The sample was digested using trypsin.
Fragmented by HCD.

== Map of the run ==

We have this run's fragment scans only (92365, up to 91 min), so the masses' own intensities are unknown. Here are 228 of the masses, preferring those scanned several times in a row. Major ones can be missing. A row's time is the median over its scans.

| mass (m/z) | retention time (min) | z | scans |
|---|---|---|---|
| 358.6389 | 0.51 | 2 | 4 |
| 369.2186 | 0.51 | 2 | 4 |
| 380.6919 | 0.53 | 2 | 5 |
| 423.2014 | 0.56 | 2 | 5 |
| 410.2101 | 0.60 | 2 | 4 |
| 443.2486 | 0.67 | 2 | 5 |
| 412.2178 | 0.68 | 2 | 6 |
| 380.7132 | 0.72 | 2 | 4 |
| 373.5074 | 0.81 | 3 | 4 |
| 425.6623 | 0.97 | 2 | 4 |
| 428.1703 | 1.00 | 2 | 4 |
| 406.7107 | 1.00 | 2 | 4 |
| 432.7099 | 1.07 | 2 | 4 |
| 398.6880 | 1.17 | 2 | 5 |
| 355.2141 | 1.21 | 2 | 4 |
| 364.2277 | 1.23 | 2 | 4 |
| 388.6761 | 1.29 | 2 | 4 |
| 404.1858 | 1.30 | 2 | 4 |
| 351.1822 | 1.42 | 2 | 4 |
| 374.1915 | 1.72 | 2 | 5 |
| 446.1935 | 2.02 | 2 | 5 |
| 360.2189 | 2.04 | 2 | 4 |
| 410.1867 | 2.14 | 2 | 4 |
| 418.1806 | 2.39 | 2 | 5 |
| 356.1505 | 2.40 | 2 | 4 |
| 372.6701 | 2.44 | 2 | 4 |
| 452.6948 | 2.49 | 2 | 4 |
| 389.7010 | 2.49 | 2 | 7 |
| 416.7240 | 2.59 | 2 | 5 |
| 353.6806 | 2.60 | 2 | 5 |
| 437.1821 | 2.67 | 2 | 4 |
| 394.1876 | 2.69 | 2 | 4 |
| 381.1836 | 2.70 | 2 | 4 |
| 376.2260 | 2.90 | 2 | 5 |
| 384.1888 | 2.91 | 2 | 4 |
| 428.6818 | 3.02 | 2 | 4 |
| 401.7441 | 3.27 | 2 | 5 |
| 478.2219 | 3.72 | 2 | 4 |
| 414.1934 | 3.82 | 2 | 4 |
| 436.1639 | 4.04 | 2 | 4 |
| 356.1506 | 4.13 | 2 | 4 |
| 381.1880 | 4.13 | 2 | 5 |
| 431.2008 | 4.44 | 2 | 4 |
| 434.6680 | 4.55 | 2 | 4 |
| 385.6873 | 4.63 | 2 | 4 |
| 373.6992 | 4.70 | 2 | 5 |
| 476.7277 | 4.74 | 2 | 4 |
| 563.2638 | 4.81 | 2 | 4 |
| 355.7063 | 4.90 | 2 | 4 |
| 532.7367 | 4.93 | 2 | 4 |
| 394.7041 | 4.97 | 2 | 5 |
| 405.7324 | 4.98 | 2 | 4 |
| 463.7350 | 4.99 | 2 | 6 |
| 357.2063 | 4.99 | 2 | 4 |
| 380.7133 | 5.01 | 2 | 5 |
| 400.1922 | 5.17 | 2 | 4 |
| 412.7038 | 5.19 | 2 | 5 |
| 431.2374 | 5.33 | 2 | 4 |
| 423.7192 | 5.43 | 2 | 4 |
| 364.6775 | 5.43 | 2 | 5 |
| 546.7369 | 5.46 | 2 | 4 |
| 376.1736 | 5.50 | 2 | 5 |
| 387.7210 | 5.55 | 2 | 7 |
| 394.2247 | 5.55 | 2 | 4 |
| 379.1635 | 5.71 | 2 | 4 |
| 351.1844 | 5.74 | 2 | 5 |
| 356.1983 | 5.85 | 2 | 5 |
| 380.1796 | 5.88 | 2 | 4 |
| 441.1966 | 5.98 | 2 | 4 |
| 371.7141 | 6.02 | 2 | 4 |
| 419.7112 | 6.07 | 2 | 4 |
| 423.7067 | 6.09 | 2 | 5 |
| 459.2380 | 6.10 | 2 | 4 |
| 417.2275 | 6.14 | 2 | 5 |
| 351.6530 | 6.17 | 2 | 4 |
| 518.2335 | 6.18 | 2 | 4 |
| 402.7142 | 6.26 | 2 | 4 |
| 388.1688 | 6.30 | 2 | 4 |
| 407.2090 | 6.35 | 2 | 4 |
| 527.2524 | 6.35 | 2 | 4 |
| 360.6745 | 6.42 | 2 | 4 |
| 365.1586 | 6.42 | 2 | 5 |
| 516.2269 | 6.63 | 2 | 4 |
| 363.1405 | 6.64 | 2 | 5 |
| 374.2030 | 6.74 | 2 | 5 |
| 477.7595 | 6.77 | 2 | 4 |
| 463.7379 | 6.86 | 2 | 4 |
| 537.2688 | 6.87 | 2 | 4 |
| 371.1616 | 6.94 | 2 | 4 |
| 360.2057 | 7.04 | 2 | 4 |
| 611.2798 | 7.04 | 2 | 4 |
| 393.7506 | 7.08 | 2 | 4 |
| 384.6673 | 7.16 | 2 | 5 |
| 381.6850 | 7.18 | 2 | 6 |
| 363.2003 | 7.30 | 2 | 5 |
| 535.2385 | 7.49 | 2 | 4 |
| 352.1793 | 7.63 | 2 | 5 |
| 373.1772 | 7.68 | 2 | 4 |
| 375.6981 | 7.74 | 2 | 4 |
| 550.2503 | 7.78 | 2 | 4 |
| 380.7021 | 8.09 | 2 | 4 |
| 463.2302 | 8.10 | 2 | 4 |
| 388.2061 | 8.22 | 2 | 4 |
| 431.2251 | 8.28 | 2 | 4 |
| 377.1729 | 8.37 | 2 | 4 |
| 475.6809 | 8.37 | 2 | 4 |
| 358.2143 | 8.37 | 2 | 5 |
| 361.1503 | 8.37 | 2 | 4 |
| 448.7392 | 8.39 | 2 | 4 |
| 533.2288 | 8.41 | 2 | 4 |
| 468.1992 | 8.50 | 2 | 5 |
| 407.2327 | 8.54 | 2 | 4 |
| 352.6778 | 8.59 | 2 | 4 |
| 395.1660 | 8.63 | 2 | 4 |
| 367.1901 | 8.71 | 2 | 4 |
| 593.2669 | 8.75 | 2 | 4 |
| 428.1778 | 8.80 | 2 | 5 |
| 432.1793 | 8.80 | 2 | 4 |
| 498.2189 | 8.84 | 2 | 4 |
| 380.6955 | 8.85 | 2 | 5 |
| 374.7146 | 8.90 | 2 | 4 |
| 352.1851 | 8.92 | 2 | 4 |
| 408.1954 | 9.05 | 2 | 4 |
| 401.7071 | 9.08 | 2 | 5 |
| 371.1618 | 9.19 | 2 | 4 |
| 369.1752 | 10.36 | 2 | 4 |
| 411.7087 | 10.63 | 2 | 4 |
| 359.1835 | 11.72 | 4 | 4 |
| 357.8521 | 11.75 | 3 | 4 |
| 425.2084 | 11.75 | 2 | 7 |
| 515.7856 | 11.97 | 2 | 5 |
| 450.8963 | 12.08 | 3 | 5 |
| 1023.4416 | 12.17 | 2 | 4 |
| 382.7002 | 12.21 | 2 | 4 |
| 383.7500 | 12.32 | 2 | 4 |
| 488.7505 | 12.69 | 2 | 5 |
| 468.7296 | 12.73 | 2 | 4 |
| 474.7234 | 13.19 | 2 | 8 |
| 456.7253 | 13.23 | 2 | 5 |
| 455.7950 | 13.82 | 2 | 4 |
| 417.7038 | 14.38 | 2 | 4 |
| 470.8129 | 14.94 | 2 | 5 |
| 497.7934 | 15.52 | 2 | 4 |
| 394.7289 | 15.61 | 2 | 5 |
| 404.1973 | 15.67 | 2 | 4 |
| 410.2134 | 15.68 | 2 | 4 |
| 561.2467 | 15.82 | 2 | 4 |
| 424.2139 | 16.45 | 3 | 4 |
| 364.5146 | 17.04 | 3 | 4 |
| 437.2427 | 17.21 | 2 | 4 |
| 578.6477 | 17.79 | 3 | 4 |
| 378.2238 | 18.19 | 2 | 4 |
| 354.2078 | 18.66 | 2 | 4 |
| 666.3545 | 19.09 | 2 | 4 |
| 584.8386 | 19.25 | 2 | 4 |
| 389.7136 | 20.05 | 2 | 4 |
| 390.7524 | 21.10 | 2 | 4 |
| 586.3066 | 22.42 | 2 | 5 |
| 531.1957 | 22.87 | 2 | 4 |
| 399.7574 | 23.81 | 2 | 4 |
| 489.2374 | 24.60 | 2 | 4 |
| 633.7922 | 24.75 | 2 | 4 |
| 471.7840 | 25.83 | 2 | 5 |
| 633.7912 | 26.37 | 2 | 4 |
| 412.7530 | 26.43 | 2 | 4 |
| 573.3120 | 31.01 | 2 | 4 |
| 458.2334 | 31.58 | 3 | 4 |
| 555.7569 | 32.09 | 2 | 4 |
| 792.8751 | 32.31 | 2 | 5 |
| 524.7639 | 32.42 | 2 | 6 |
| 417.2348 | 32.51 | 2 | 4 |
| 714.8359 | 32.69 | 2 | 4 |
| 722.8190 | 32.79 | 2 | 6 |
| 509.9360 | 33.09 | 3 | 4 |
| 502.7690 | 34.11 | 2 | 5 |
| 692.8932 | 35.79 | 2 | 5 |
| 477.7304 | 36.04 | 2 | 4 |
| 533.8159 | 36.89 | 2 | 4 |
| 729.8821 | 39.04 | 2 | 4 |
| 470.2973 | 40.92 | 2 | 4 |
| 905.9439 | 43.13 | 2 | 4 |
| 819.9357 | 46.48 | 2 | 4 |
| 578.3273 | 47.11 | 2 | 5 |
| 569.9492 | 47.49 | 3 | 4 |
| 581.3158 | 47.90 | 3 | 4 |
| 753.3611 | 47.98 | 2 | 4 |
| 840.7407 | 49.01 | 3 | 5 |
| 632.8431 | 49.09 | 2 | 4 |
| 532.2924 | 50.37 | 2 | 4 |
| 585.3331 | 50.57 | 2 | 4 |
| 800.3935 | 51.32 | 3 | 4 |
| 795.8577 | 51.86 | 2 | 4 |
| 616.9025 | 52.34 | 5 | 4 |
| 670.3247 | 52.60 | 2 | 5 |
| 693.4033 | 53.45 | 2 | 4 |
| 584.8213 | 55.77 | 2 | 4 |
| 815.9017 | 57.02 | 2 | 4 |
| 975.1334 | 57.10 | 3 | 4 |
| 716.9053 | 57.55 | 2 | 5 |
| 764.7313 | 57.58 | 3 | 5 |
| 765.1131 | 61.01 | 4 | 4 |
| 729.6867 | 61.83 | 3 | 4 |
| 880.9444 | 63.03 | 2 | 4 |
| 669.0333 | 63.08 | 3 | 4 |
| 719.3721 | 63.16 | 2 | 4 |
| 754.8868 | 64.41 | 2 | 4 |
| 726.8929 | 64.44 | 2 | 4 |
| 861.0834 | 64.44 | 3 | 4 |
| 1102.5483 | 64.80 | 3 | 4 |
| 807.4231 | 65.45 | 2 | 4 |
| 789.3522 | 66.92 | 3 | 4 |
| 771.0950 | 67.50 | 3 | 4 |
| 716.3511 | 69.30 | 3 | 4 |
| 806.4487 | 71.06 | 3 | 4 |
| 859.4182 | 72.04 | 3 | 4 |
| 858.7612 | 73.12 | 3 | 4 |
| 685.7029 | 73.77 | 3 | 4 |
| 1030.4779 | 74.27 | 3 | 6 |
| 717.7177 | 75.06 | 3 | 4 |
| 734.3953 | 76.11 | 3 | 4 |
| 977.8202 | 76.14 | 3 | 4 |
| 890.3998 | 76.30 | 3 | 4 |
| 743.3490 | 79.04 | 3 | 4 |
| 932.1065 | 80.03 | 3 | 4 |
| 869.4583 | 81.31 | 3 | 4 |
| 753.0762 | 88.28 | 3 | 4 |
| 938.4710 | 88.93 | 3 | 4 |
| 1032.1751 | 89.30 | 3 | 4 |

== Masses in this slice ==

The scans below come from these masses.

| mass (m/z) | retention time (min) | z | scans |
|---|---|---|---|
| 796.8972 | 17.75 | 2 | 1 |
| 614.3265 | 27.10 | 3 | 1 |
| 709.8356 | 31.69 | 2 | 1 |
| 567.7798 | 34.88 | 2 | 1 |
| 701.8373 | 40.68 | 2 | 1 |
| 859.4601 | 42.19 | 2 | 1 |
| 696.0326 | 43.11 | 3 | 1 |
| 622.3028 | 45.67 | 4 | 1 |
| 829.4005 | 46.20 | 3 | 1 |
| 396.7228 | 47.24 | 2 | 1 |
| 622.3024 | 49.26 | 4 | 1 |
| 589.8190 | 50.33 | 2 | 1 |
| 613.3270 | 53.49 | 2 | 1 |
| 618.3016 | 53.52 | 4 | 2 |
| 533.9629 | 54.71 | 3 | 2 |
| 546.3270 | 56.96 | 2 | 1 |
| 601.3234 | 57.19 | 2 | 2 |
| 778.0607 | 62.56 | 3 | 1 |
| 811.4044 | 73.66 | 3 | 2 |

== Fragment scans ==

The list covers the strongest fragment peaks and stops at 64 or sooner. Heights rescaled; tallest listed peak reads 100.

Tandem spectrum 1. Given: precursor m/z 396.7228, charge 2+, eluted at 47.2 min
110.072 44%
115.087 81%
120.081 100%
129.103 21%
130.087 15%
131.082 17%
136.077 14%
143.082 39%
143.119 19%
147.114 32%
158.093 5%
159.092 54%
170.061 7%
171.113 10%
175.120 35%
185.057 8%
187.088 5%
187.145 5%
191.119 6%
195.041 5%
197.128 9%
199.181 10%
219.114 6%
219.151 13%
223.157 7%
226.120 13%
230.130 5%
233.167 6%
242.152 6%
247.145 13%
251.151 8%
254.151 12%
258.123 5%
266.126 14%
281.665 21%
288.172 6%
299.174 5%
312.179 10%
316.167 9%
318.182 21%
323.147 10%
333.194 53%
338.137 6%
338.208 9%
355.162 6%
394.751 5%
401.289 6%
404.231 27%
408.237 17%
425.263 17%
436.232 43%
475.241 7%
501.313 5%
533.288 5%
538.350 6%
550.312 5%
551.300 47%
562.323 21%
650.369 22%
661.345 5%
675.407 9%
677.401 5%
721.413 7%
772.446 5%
Best candidate: AAVFAWK (0.99)
Peak assignments: 120.081 = immonium F, 115.087 = a2, 159.092 = immonium W, 333.194 = y2, 551.300 = y4, 143.082 = b2, 147.114 = y1, 404.231 = y3, 650.369 = y5, 129.103 = y1-H2O, 318.182 = AVF internal, 143.119 = AV-CO internal, 130.087 = y1-NH3, 247.145 = VF internal, 219.151 = VF-CO internal, 171.113 = AV internal, 316.167 = y2-NH3, 721.413 = y6, 242.152 = b3, 219.114 = FA internal, 191.119 = FA-CO internal, 258.123 = AW internal, 230.130 = AW-CO internal, 533.288 = y4-H2O

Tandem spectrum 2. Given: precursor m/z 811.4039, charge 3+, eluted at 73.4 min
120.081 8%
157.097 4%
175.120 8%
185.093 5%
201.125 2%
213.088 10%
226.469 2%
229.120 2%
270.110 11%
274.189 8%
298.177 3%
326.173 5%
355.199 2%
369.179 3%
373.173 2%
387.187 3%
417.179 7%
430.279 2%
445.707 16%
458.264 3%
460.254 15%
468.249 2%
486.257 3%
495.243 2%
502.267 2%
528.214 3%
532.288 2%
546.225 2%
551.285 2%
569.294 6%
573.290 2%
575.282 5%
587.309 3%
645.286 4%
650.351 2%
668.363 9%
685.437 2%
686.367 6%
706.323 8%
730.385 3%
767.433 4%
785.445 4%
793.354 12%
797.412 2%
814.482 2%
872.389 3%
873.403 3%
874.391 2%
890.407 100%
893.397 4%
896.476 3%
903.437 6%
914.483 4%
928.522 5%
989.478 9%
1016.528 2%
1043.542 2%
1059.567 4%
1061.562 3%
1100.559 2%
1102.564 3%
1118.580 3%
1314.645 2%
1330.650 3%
Best candidate: LGSEVTVVEFGPDIVPSMDGEVR (0.90)
Peak assignments: 890.407 = y8, 445.707 = y8²⁺, 460.254 = y4, 793.354 = y7, 270.110 = GPD internal, 213.088 = PD internal, 668.363 = b7-H2O, 989.478 = y9, 274.189 = y2, 120.081 = immonium F, 706.323 = y6, 175.120 = y1, 417.179 = FGPD internal, 569.294 = b6-H2O, 575.282 = y5, 326.173 = PDI internal, 185.093 = PS internal, 785.445 = b8, 157.097 = PS-CO internal, 914.483 = b9, 767.433 = b8-H2O, 387.187 = b4, 896.476 = b9-H2O, 1061.562 = b10, 458.264 = a5, 1118.580 = b11, 1330.650 = b13, 486.257 = b5, 369.179 = b4-H2O, 1102.564 = y10, 587.309 = b6, 229.120 = EV internal, 468.249 = b5-H2O, 201.125 = VT internal, 1314.645 = y12, 1043.542 = b10-H2O, 1100.559 = b11-H2O, 373.173 = GSEV internal, 495.243 = y9²⁺

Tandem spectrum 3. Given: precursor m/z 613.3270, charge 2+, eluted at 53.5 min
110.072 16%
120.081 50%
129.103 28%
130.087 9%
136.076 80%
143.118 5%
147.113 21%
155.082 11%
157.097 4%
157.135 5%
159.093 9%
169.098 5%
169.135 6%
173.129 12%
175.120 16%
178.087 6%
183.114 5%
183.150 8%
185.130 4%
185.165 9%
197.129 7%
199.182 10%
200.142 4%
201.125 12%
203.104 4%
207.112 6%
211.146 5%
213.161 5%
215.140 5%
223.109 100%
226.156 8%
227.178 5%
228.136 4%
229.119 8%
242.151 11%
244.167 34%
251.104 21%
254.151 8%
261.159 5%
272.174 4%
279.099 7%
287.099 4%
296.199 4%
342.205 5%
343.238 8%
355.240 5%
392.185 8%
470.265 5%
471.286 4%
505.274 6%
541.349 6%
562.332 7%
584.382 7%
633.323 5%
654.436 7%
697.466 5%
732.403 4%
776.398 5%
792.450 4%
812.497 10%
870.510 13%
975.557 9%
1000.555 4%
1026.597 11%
Best candidate: SYYDILQVPK (0.99)
Peak assignments: 223.109 = a2, 136.076 = immonium Y, 244.167 = y2, 129.103 = y1-H2O, 147.113 = y1, 251.104 = b2, 201.125 = DI-CO internal, 242.151 = LQ internal, 812.497 = y7, 199.182 = IL-CO internal, 975.557 = y8, 130.087 = y1-NH3, 226.156 = y2-H2O, 229.119 = DI internal, 392.185 = YDI internal, 343.238 = y3, 584.382 = y5, 279.099 = YD internal, 470.265 = DILQ internal, 227.178 = IL internal, 697.466 = y6, 342.205 = DIL internal, 228.136 = QV internal, 200.142 = QV-CO internal
Another precursor seems to contribute: VPGVTDLGLVPR (2+, m/z 611.86): 175.120 = y1, 197.129 = b2, 254.151 = b3, 272.174 = y2, 541.349 = y5, 654.436 = y6, 870.510 = y8, 1026.597 = y10

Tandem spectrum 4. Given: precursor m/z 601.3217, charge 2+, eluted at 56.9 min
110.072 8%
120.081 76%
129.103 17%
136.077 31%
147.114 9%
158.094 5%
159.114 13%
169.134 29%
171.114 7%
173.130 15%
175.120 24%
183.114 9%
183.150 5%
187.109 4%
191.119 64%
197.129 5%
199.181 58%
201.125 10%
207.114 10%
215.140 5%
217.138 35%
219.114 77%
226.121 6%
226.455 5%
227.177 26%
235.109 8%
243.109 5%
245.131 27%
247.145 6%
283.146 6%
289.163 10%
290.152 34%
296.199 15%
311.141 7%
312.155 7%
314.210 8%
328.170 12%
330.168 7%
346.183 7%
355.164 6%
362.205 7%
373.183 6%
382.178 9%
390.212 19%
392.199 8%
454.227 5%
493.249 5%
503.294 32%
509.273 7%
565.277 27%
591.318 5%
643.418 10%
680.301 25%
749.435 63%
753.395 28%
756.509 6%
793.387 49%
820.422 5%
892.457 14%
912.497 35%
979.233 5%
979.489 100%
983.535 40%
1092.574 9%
Best candidate: AFAYFVLTGGR (0.99)
Peak assignments: 219.114 = b2, 120.081 = immonium F, 191.119 = a2, 749.435 = y7, 983.535 = y9, 912.497 = y8, 290.152 = b3, 503.294 = y5, 136.077 = immonium Y, 175.120 = y1, 390.212 = y4, 296.199 = VLT-H2O internal, 289.163 = y3, 207.114 = AY-CO internal, 382.178 = FAY internal, 314.210 = VLT internal, 235.109 = AY internal, 311.141 = YF internal, 283.146 = YF-CO internal, 373.183 = y4-NH3, 247.145 = FV internal, 197.129 = LT-H2O internal, 158.094 = y1-NH3, 215.140 = LT internal

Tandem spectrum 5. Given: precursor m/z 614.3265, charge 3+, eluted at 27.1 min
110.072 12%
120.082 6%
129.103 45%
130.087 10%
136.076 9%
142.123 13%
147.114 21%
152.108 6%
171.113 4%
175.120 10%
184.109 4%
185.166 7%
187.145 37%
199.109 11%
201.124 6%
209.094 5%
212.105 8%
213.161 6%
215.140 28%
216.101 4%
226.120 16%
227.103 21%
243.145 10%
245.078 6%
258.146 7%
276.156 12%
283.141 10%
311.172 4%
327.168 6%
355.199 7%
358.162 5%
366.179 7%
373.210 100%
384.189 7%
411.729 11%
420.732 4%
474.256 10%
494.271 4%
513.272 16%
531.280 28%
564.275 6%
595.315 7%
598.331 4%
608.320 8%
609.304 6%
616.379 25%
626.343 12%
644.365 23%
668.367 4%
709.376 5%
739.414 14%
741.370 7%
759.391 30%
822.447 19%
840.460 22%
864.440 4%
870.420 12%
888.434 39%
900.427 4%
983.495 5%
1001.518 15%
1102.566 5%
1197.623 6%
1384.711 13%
Best candidate: LTNKPNATIEDIGTPEK (0.99)
Peak assignments: 373.210 = y3, 129.103 = y1-H2O, 888.434 = y8, 187.145 = a2, 759.391 = y7, 531.280 = y5, 215.140 = b2, 644.365 = y6, 840.460 = b8, 227.103 = PE internal, 147.114 = y1, 822.447 = b8-H2O, 513.272 = y5-H2O, 1001.518 = y9, 739.414 = b7, 1384.711 = y13, 276.156 = y2, 870.420 = y8-H2O, 411.729 = b8-H2O²⁺, 199.109 = TP internal, 243.145 = NK internal, 474.256 = y4, 130.087 = y1-NH3, 283.141 = PNA internal, 608.320 = parent-H2O³⁺, 212.105 = PN internal, 355.199 = y3-H2O, 258.146 = y2-H2O, 384.189 = PNAT internal, 1197.623 = b11, 245.078 = ED internal, 1102.566 = y10, 358.162 = IED internal, 209.094 = PE-H2O internal, 171.113 = IG internal, 420.732 = b8²⁺, 216.101 = TN internal, 184.109 = PN-CO internal, 864.440 = y16²⁺, 311.172 = b3-H2O, 668.367 = b6

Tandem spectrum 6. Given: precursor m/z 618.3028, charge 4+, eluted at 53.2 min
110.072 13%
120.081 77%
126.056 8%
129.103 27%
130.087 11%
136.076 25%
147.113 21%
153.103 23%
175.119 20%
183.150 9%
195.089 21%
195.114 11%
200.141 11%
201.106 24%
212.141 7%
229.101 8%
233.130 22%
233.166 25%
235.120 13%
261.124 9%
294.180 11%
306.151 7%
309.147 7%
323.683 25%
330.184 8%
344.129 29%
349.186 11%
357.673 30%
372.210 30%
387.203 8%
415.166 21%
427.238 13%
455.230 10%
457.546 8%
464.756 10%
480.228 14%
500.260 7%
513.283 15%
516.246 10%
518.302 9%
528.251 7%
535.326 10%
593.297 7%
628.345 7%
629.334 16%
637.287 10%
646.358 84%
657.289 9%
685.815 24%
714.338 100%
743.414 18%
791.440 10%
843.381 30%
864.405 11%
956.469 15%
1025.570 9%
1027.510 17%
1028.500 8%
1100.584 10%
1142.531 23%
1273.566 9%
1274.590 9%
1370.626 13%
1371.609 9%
Best candidate: KFELQPPPYPMDALEPHMSSR (0.99)
Peak assignments: 714.338 = y6, 646.358 = b5, 120.081 = immonium F, 372.210 = b6²⁺, 843.381 = y7, 357.673 = y6²⁺, 344.129 = PMD internal, 323.683 = b5²⁺, 136.076 = immonium Y, 685.815 = y12²⁺, 201.106 = PM-CO internal, 1142.531 = y10, 233.130 = PY-CO internal, 415.166 = PMDA internal, 175.119 = y1, 743.414 = b6, 1027.510 = y9, 629.334 = b5-NH3, 956.469 = y8, 480.228 = y4, 110.072 = immonium H, 235.120 = PH internal, 1370.626 = y12, 195.114 = PP internal, 349.186 = y3, 864.405 = y15²⁺, 1100.584 = b9, 455.230 = PPPY internal, 637.287 = y11²⁺, 518.302 = b4, 261.124 = PY internal, 1273.566 = y11, 457.546 = y12³⁺, 229.101 = PM internal, 387.203 = b3-H2O, 528.251 = PMDAL internal, 628.345 = b5-H2O, 309.147 = y5²⁺

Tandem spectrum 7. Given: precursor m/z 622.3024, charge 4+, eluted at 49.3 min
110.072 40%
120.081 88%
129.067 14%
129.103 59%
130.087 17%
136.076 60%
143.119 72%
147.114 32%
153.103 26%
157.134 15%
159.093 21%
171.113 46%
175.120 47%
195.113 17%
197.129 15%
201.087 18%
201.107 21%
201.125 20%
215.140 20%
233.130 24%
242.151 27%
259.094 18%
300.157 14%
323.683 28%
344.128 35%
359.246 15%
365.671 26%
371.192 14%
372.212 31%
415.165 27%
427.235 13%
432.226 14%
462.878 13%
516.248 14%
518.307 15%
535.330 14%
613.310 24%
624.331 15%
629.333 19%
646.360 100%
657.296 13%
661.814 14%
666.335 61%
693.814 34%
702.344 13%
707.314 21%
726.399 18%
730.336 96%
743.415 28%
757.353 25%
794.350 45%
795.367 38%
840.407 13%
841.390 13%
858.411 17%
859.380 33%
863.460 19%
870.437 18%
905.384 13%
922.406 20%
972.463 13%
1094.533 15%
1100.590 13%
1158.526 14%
Relative to scan 6, this peptide measures about 16.00 Da heavier. Recurring here: that scan's b4, b5, b5²⁺, b6, b6²⁺, b9 and y1. Shifted by that mass, divided by the ion's charge: that scan's y6 to 730.336, y6²⁺ to 365.671, y7 to 859.380, y8 to 972.463, y10 to 1158.526.
Best candidate: KFELQPPPYPMDALEPHM[+15.9949]SSR (0.85); else something unlisted (0.15)
Peak assignments: 646.360 = b5, 730.336 = y6, 120.081 = immonium F, 666.335 = y6-CH4SO, 136.076 = immonium Y, 175.120 = y1, 110.072 = immonium H, 344.128 = PMD internal, 693.814 = y12²⁺, 859.380 = y7, 372.212 = b6²⁺, 323.683 = b5²⁺, 743.415 = b6, 242.151 = LQ internal, 415.165 = PMDA internal, 365.671 = y6²⁺, 629.333 = b5-NH3, 870.437 = b15-NH3²⁺, 195.113 = PP internal, 1094.533 = y10-CH4SO, 518.307 = b4, 1158.526 = y10, 300.157 = DAL internal, 661.814 = y12-CH4SO²⁺, 432.226 = y4-CH4SO, 972.463 = y8, 657.296 = PMDALE internal, 1100.590 = b9, 462.878 = y12³⁺

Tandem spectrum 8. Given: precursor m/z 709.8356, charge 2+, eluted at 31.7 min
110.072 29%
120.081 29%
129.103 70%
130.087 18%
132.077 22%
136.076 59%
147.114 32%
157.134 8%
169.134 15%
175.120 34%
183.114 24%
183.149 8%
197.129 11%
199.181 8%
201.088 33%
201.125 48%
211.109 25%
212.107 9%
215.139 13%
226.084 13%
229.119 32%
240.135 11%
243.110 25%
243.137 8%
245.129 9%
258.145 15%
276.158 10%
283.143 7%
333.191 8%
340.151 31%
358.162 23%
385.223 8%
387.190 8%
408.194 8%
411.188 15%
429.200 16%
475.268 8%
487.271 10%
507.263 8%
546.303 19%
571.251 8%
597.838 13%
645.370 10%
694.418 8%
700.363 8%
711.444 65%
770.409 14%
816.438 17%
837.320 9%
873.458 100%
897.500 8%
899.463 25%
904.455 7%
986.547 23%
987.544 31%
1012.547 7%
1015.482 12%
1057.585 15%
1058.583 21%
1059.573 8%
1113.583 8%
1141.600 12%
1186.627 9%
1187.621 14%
Best candidate: NQLETYVYNM[+15.9949]K (0.90)
Peak assignments: 129.103 = y1-H2O, 136.076 = immonium Y, 147.114 = y1, 243.110 = b2, 130.087 = y1-NH3, 226.084 = b2-NH3, 408.194 = y3, 571.251 = y4

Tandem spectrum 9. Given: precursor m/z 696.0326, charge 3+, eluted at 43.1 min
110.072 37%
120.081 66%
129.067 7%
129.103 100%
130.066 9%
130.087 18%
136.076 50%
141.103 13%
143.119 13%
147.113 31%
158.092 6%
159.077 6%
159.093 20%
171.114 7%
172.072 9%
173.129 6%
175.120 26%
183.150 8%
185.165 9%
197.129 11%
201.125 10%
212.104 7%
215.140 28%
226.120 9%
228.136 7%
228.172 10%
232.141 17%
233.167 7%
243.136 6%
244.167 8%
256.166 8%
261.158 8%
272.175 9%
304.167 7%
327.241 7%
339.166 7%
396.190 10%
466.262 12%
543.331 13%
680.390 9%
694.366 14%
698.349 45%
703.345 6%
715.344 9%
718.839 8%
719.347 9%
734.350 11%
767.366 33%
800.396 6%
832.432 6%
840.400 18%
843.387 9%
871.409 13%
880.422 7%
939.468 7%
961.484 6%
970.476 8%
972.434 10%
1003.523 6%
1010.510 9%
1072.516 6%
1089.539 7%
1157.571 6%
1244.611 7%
Best candidate: KYLNEVQQIVHGWETNK (0.90)
Peak assignments: 129.103 = y1-H2O, 136.076 = immonium Y, 110.072 = immonium H, 147.113 = y1, 159.093 = immonium W, 130.087 = y1-NH3, 871.409 = y7, 734.350 = y6, 261.158 = y2, 970.476 = y8, 339.166 = y5²⁺, 1003.523 = b8, 961.484 = b16-H2O²⁺
Another precursor seems to contribute: EINGAGINASFAVHQDIDGR (3+, m/z 695.35): 175.120 = y1, 232.141 = y2, 243.136 = b2, 840.400 = y7, 939.468 = y8, 1010.510 = y9, 1157.571 = y10, 1244.611 = y11

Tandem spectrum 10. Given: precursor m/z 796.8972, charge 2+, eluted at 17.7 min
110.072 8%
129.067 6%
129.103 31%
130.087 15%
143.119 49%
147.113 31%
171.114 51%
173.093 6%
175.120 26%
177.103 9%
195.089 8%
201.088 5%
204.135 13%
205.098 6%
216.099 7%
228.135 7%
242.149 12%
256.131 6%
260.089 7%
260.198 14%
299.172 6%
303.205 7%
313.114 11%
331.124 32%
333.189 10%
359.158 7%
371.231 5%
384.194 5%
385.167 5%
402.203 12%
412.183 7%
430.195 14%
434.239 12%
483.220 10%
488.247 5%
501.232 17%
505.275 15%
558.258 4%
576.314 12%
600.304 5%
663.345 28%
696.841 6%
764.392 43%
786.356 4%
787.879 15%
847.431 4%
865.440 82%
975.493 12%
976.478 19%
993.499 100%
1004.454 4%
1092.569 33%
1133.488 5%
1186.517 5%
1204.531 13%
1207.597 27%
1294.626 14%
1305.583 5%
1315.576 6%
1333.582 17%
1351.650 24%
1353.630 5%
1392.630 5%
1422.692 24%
Best candidate: AVAGSN[+0.9840]VQTTSAATSAR (0.99)
Peak assignments: 993.499 = y10, 865.440 = y9, 171.114 = b2, 143.119 = a2, 764.392 = y8, 1092.569 = y11, 331.124 = AGSN[+0.9840] internal, 663.345 = y7, 1207.597 = y12, 175.120 = y1, 1422.692 = y15, 1351.650 = y14, 976.478 = y10-NH3, 501.232 = b6, 505.275 = y5, 430.195 = SN[+0.9840]VQ internal, 1294.626 = y13, 242.149 = b3, 975.493 = y10-H2O, 576.314 = y6, 434.239 = y4, 333.189 = y3, 483.220 = b6-H2O, 260.089 = GSN[+0.9840] internal, 359.158 = GSN[+0.9840]V internal, 228.135 = VQ internal, 216.099 = AGS internal, 129.067 = AG internal, 299.172 = b4, 173.093 = AT internal, 488.247 = y5-NH3, 600.304 = b7, 847.431 = y9-H2O

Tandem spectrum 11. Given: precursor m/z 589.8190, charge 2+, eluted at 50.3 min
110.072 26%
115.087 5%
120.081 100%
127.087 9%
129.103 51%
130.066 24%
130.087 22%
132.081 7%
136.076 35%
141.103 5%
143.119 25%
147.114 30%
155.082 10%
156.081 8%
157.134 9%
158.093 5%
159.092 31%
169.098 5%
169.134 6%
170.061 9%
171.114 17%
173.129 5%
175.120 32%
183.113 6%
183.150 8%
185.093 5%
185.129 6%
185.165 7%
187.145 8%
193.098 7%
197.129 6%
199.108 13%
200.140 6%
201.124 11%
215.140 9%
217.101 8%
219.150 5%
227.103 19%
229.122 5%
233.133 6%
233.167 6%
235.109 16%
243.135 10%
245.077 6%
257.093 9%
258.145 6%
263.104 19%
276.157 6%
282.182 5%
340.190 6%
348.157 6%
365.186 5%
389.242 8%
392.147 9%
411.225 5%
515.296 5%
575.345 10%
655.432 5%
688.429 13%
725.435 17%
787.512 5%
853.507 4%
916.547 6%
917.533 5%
Best candidate: FDEVISVIEK (0.99)
Peak assignments: 120.081 = immonium F, 129.103 = y1-H2O, 147.114 = y1, 130.087 = y1-NH3, 263.104 = b2, 235.109 = a2, 688.429 = y6, 575.345 = y5, 392.147 = b3, 389.242 = y3, 258.145 = y2-H2O, 276.157 = y2, 916.547 = y8

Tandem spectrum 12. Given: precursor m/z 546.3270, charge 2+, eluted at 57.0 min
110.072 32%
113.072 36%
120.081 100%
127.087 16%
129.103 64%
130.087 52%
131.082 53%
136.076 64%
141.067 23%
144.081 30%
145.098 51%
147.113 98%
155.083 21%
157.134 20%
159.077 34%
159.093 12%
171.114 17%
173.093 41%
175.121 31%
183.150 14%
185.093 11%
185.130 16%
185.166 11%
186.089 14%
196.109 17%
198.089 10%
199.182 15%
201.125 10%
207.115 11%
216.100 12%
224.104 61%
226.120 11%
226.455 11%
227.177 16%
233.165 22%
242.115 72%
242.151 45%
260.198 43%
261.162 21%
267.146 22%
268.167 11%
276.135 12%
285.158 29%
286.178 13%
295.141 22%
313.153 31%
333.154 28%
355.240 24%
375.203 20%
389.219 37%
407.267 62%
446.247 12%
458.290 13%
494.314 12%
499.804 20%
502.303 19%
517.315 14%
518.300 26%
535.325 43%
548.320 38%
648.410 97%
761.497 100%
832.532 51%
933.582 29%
Best candidate: GTTALLQFLK (0.99)
Peak assignments: 761.497 = y6, 120.081 = immonium F, 147.113 = y1, 648.410 = y5, 242.115 = b3-H2O, 129.103 = y1-H2O, 407.267 = y3, 131.082 = a2, 130.087 = y1-NH3, 832.532 = y7, 145.098 = TA-CO internal, 242.151 = LQ internal, 535.325 = y4, 260.198 = y2, 173.093 = TA internal, 389.219 = LQF internal, 159.077 = b2, 313.153 = b4-H2O, 933.582 = y8, 518.300 = y4-NH3, 141.067 = b2-H2O, 233.165 = FL-CO internal, 155.083 = TA-H2O internal, 261.162 = FL internal, 157.134 = AL-CO internal, 502.303 = LLQF internal, 185.130 = AL internal, 227.177 = LL internal, 199.182 = LL-CO internal, 517.315 = y4-H2O, 286.178 = TAL internal, 458.290 = y8-H2O²⁺, 276.135 = QF internal, 268.167 = TAL-H2O internal

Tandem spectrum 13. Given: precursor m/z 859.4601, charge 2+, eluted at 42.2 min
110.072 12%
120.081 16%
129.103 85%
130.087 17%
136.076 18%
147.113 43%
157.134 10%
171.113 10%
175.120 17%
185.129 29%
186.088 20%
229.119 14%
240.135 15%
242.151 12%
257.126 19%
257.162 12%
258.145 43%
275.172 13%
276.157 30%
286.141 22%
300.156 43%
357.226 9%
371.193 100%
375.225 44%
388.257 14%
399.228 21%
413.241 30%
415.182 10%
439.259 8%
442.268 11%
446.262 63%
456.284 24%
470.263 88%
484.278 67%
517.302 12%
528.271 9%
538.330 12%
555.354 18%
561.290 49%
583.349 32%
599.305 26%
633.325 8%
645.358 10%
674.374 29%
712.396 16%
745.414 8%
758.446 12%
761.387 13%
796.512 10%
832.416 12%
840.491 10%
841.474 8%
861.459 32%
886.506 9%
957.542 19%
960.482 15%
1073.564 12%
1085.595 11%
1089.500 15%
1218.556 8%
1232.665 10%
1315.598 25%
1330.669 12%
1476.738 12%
Best candidate: KLDEFQAQLQELQK (0.99)
Peak assignments: 371.193 = LQE internal, 470.263 = y8-H2O²⁺, 129.103 = y1-H2O, 484.278 = LQEL internal, 258.145 = y2-NH3, 147.113 = y1, 957.542 = y8, 130.087 = y1-NH3, 120.081 = immonium F, 960.482 = b8, 388.257 = y3, 275.172 = y2, 761.387 = b6, 1073.564 = b9, 758.446 = y6, 257.162 = y2-H2O, 1476.738 = y12, 1330.669 = b11, 517.302 = y4, 832.416 = b7, 1085.595 = y9, 645.358 = y5, 1232.665 = y10, 886.506 = y7, 633.325 = b5

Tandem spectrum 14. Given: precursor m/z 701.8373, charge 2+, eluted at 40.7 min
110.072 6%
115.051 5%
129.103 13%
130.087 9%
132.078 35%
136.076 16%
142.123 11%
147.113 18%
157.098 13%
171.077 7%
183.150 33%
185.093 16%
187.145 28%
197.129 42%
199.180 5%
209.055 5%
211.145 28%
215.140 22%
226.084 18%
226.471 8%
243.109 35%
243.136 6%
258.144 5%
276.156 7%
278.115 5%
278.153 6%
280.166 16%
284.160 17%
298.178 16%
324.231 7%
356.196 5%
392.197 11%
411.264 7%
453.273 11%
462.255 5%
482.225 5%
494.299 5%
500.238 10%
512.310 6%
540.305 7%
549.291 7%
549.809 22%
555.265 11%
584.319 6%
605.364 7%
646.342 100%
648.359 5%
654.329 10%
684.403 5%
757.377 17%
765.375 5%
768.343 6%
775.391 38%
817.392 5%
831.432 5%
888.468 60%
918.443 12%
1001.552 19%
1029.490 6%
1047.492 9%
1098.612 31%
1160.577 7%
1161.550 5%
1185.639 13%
Relative to scan 8, the neutral mass is about 16.00 Da lighter. The peaks in common include that scan's b2 and y1. Moved by the same mass: that scan's y3 to 392.197, y4 to 555.265.
Best candidate: NQLETYVYNMK (0.99)
Peak assignments: 243.109 = b2, 147.113 = y1, 226.084 = b2-NH3, 136.076 = immonium Y, 129.103 = y1-H2O, 918.443 = y7, 555.265 = y4, 392.197 = y3, 654.329 = y5, 1047.492 = y8, 130.087 = y1-NH3, 1160.577 = y9, 278.153 = y2, 1029.490 = y8-H2O, 817.392 = y6, 356.196 = b3
Another precursor seems to contribute: ITSPLLEPSSVEK (2+, m/z 700.39): 215.140 = b2, 276.156 = y2, 462.255 = y4, 512.310 = b5, 549.291 = y5, 646.342 = y6, 775.391 = y7, 888.468 = y8, 1001.552 = y9, 1098.612 = y10, 1185.639 = y11

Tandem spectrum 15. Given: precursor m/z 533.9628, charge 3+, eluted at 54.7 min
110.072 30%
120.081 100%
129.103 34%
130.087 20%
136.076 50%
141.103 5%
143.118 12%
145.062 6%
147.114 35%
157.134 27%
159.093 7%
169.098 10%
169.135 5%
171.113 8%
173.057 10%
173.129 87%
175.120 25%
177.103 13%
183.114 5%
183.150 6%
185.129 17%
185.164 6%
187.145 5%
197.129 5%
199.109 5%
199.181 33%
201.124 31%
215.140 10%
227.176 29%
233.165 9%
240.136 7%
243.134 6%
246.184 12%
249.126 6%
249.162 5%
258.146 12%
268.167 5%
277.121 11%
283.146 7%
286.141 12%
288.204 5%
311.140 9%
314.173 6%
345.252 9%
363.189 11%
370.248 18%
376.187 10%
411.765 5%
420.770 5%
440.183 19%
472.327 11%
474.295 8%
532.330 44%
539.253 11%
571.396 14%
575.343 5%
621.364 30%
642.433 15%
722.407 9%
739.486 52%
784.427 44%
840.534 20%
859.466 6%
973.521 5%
Best candidate: SLALELNHFLVSEK (0.99)
Peak assignments: 120.081 = immonium F, 173.129 = a2, 147.114 = y1, 129.103 = y1-H2O, 201.124 = b2, 110.072 = immonium H, 130.087 = y1-NH3, 258.146 = y2-H2O, 363.189 = y3, 722.407 = y6, 314.173 = ALE internal, 859.466 = y7, 183.114 = b2-H2O, 575.343 = y5, 973.521 = y8

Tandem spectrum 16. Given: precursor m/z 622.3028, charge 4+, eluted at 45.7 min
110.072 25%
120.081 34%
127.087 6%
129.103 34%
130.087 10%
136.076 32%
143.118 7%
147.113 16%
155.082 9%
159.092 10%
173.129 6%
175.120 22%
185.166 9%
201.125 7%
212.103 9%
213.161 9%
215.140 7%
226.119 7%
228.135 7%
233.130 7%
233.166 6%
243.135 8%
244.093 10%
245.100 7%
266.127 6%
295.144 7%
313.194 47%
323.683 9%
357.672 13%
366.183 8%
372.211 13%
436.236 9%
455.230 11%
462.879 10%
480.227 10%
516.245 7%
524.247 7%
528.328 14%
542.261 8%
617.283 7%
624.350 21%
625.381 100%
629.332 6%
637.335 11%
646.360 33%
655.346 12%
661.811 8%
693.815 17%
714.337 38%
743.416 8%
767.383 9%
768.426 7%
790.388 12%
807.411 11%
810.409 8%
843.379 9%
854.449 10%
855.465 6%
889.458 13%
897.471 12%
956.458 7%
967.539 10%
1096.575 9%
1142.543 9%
Same precursor as scan 7, but 4 min earlier. A modification may sit on another residue here, which would move the fragments between the two sites. Recurring here: that scan's b5, b5²⁺, b6, b6²⁺, y1, y12²⁺ and y12³⁺.
Best candidate: KFELQPPPYPM[+15.9949]DALEPHMSSR (0.95); else KFELQPPPYP[+15.9949]MDALEPHMSSR (0.05)
Peak assignments, assuming the first: 714.337 = y6, 120.081 = immonium F, 646.360 = b5, 136.076 = immonium Y, 110.072 = immonium H, 175.120 = y1, 693.815 = y12²⁺, 357.672 = y6²⁺, 372.211 = b6²⁺, 455.230 = PPPY internal, 480.227 = y4, 462.879 = y12³⁺, 843.379 = y7, 323.683 = b5²⁺, 1142.543 = y10, 743.416 = b6, 661.811 = y12-CH4SO²⁺, 956.458 = y8, 617.283 = y5, 629.332 = b5-NH3

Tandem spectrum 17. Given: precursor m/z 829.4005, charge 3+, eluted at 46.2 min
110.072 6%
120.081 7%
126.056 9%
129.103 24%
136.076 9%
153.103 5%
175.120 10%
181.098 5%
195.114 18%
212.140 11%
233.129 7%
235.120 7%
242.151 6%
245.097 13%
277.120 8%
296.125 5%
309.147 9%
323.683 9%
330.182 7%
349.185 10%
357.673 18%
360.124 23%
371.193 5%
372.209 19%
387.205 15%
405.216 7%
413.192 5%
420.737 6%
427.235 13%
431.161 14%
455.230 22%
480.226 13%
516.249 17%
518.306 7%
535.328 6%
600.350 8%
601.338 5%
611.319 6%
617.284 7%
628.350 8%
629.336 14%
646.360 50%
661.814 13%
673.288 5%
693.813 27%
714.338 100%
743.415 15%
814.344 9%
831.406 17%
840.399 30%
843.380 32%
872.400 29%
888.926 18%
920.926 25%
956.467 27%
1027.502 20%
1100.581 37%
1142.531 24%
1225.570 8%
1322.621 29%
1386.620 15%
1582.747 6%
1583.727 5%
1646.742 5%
Same neutral mass as scan 7, at another charge, but 3 min earlier. A modification may sit on another residue here, which would move the fragments between the two sites. The peaks in common include scan 7's b5, b5²⁺, b6, b6²⁺, b9, y1 and y12²⁺.
Best candidate: KFELQPPPYPM[+15.9949]DALEPHMSSR (0.85); else KFELQPPPYP[+15.9949]MDALEPHMSSR (0.10)
Peak assignments, assuming the first: 714.338 = y6, 646.360 = b5, 1100.581 = b9, 843.380 = y7, 840.399 = y15-CH4SO²⁺, 1322.621 = y12-CH4SO, 872.400 = y15²⁺, 693.813 = y12²⁺, 956.467 = y8, 920.926 = y16²⁺, 1142.531 = y10, 360.124 = PM[+15.9949]D internal, 455.230 = PPPY internal, 1027.502 = y9, 372.209 = b6²⁺, 195.114 = PP internal, 888.926 = y16-CH4SO²⁺, 357.673 = y6²⁺, 387.205 = b3-H2O, 743.415 = b6, 1386.620 = y12, 431.161 = PM[+15.9949]DA internal, 629.336 = b5-NH3, 245.097 = PM[+15.9949] internal, 480.226 = y4, 661.814 = y12-CH4SO²⁺, 175.120 = y1, 349.185 = y3, 309.147 = y5²⁺, 323.683 = b5²⁺, 136.076 = immonium Y, 1225.570 = y11-CH4SO, 628.350 = b5-H2O, 277.120 = FE internal, 617.284 = y5, 405.216 = b3, 120.081 = immonium F, 235.120 = PH internal, 110.072 = immonium H, 420.737 = b7²⁺, 242.151 = LQ internal, 1582.747 = y14-CH4SO, 371.193 = ELQ internal, 413.192 = y7-H2O²⁺, 673.288 = PM[+15.9949]DALE internal, 1646.742 = y14

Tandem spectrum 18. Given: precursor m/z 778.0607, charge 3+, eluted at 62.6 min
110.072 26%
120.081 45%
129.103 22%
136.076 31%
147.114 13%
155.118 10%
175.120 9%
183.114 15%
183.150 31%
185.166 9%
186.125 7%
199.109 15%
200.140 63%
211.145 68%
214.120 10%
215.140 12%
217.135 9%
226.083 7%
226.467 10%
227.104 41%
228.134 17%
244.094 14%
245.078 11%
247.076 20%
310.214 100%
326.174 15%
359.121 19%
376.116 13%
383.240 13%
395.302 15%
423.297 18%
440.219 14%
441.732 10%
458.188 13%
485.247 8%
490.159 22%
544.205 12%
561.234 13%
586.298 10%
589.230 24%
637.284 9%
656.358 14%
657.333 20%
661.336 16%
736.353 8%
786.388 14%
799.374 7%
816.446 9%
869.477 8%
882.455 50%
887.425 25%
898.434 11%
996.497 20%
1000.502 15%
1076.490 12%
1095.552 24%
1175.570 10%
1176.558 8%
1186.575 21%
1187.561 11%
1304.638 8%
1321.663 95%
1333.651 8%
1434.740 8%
Best candidate: MDENVPLVIPEVNPEAMAHVK (0.99)
Peak assignments: 310.214 = VPL internal, 1321.663 = y12, 882.455 = y8, 110.072 = immonium H, 1095.552 = y10, 589.230 = b5, 490.159 = b4, 129.103 = y1-H2O, 247.076 = b2, 996.497 = y9, 359.121 = DEN internal, 423.297 = PLVI internal, 661.336 = y12²⁺, 326.174 = PEV internal, 656.358 = y6, 440.219 = ENVP internal, 458.188 = DENV internal, 147.114 = y1, 561.234 = a5, 383.240 = y3, 376.116 = b3, 898.434 = b8, 441.732 = y8²⁺, 637.284 = PEAMAH internal, 1304.638 = y12-NH3, 1434.740 = y13, 799.374 = b7

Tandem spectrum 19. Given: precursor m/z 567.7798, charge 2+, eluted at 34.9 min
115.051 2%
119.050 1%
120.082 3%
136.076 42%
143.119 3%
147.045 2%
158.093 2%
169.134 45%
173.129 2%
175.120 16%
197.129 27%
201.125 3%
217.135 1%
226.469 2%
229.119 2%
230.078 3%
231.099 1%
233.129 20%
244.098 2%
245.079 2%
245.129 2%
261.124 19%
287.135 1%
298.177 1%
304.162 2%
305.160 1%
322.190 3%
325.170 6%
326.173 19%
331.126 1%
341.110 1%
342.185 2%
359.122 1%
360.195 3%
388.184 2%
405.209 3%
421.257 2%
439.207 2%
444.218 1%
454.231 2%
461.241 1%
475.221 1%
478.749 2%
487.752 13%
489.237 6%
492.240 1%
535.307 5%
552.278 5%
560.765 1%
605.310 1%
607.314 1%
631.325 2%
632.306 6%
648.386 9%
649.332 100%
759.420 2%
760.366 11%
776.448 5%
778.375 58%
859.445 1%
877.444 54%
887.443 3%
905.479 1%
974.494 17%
Best candidate: GGDEQLNVFR (0.90)
Peak assignments: 175.120 = y1, 648.386 = y5, 535.307 = y4, 776.448 = y6, 322.190 = y2, 120.082 = immonium F, 230.078 = b3, 115.051 = b2, 421.257 = y3, 158.093 = y1-NH3, 759.420 = y6-NH3, 359.122 = b4, 305.160 = y2-NH3, 341.110 = b4-H2O, 331.126 = a4

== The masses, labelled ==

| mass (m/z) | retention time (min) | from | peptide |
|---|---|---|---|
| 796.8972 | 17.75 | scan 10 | AVAGSN[+0.9840]VQTTSAATSAR |
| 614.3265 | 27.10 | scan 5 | LTNKPNATIEDIGTPEK |
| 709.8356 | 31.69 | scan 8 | NQLETYVYNM[+15.9949]K |
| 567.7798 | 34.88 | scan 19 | GGDEQLNVFR |
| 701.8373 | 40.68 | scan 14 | NQLETYVYNMK |
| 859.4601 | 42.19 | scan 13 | KLDEFQAQLQELQK |
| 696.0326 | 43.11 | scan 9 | KYLNEVQQIVHGWETNK |
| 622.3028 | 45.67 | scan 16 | KFELQPPPYPM[+15.9949]DALEPHMSSR (site uncertain) |
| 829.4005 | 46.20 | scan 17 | KFELQPPPYPM[+15.9949]DALEPHMSSR (site uncertain) |
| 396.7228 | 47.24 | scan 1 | AAVFAWK |
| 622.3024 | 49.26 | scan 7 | KFELQPPPYPMDALEPHM[+15.9949]SSR |
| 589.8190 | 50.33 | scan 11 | FDEVISVIEK |
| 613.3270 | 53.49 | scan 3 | SYYDILQVPK |
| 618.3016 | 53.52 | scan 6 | KFELQPPPYPMDALEPHMSSR |
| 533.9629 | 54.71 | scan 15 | SLALELNHFLVSEK |
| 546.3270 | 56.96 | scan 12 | GTTALLQFLK |
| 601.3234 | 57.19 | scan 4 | AFAYFVLTGGR |
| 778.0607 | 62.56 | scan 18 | MDENVPLVIPEVNPEAMAHVK |
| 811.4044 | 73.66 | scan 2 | LGSEVTVVEFGPDIVPSMDGEVR |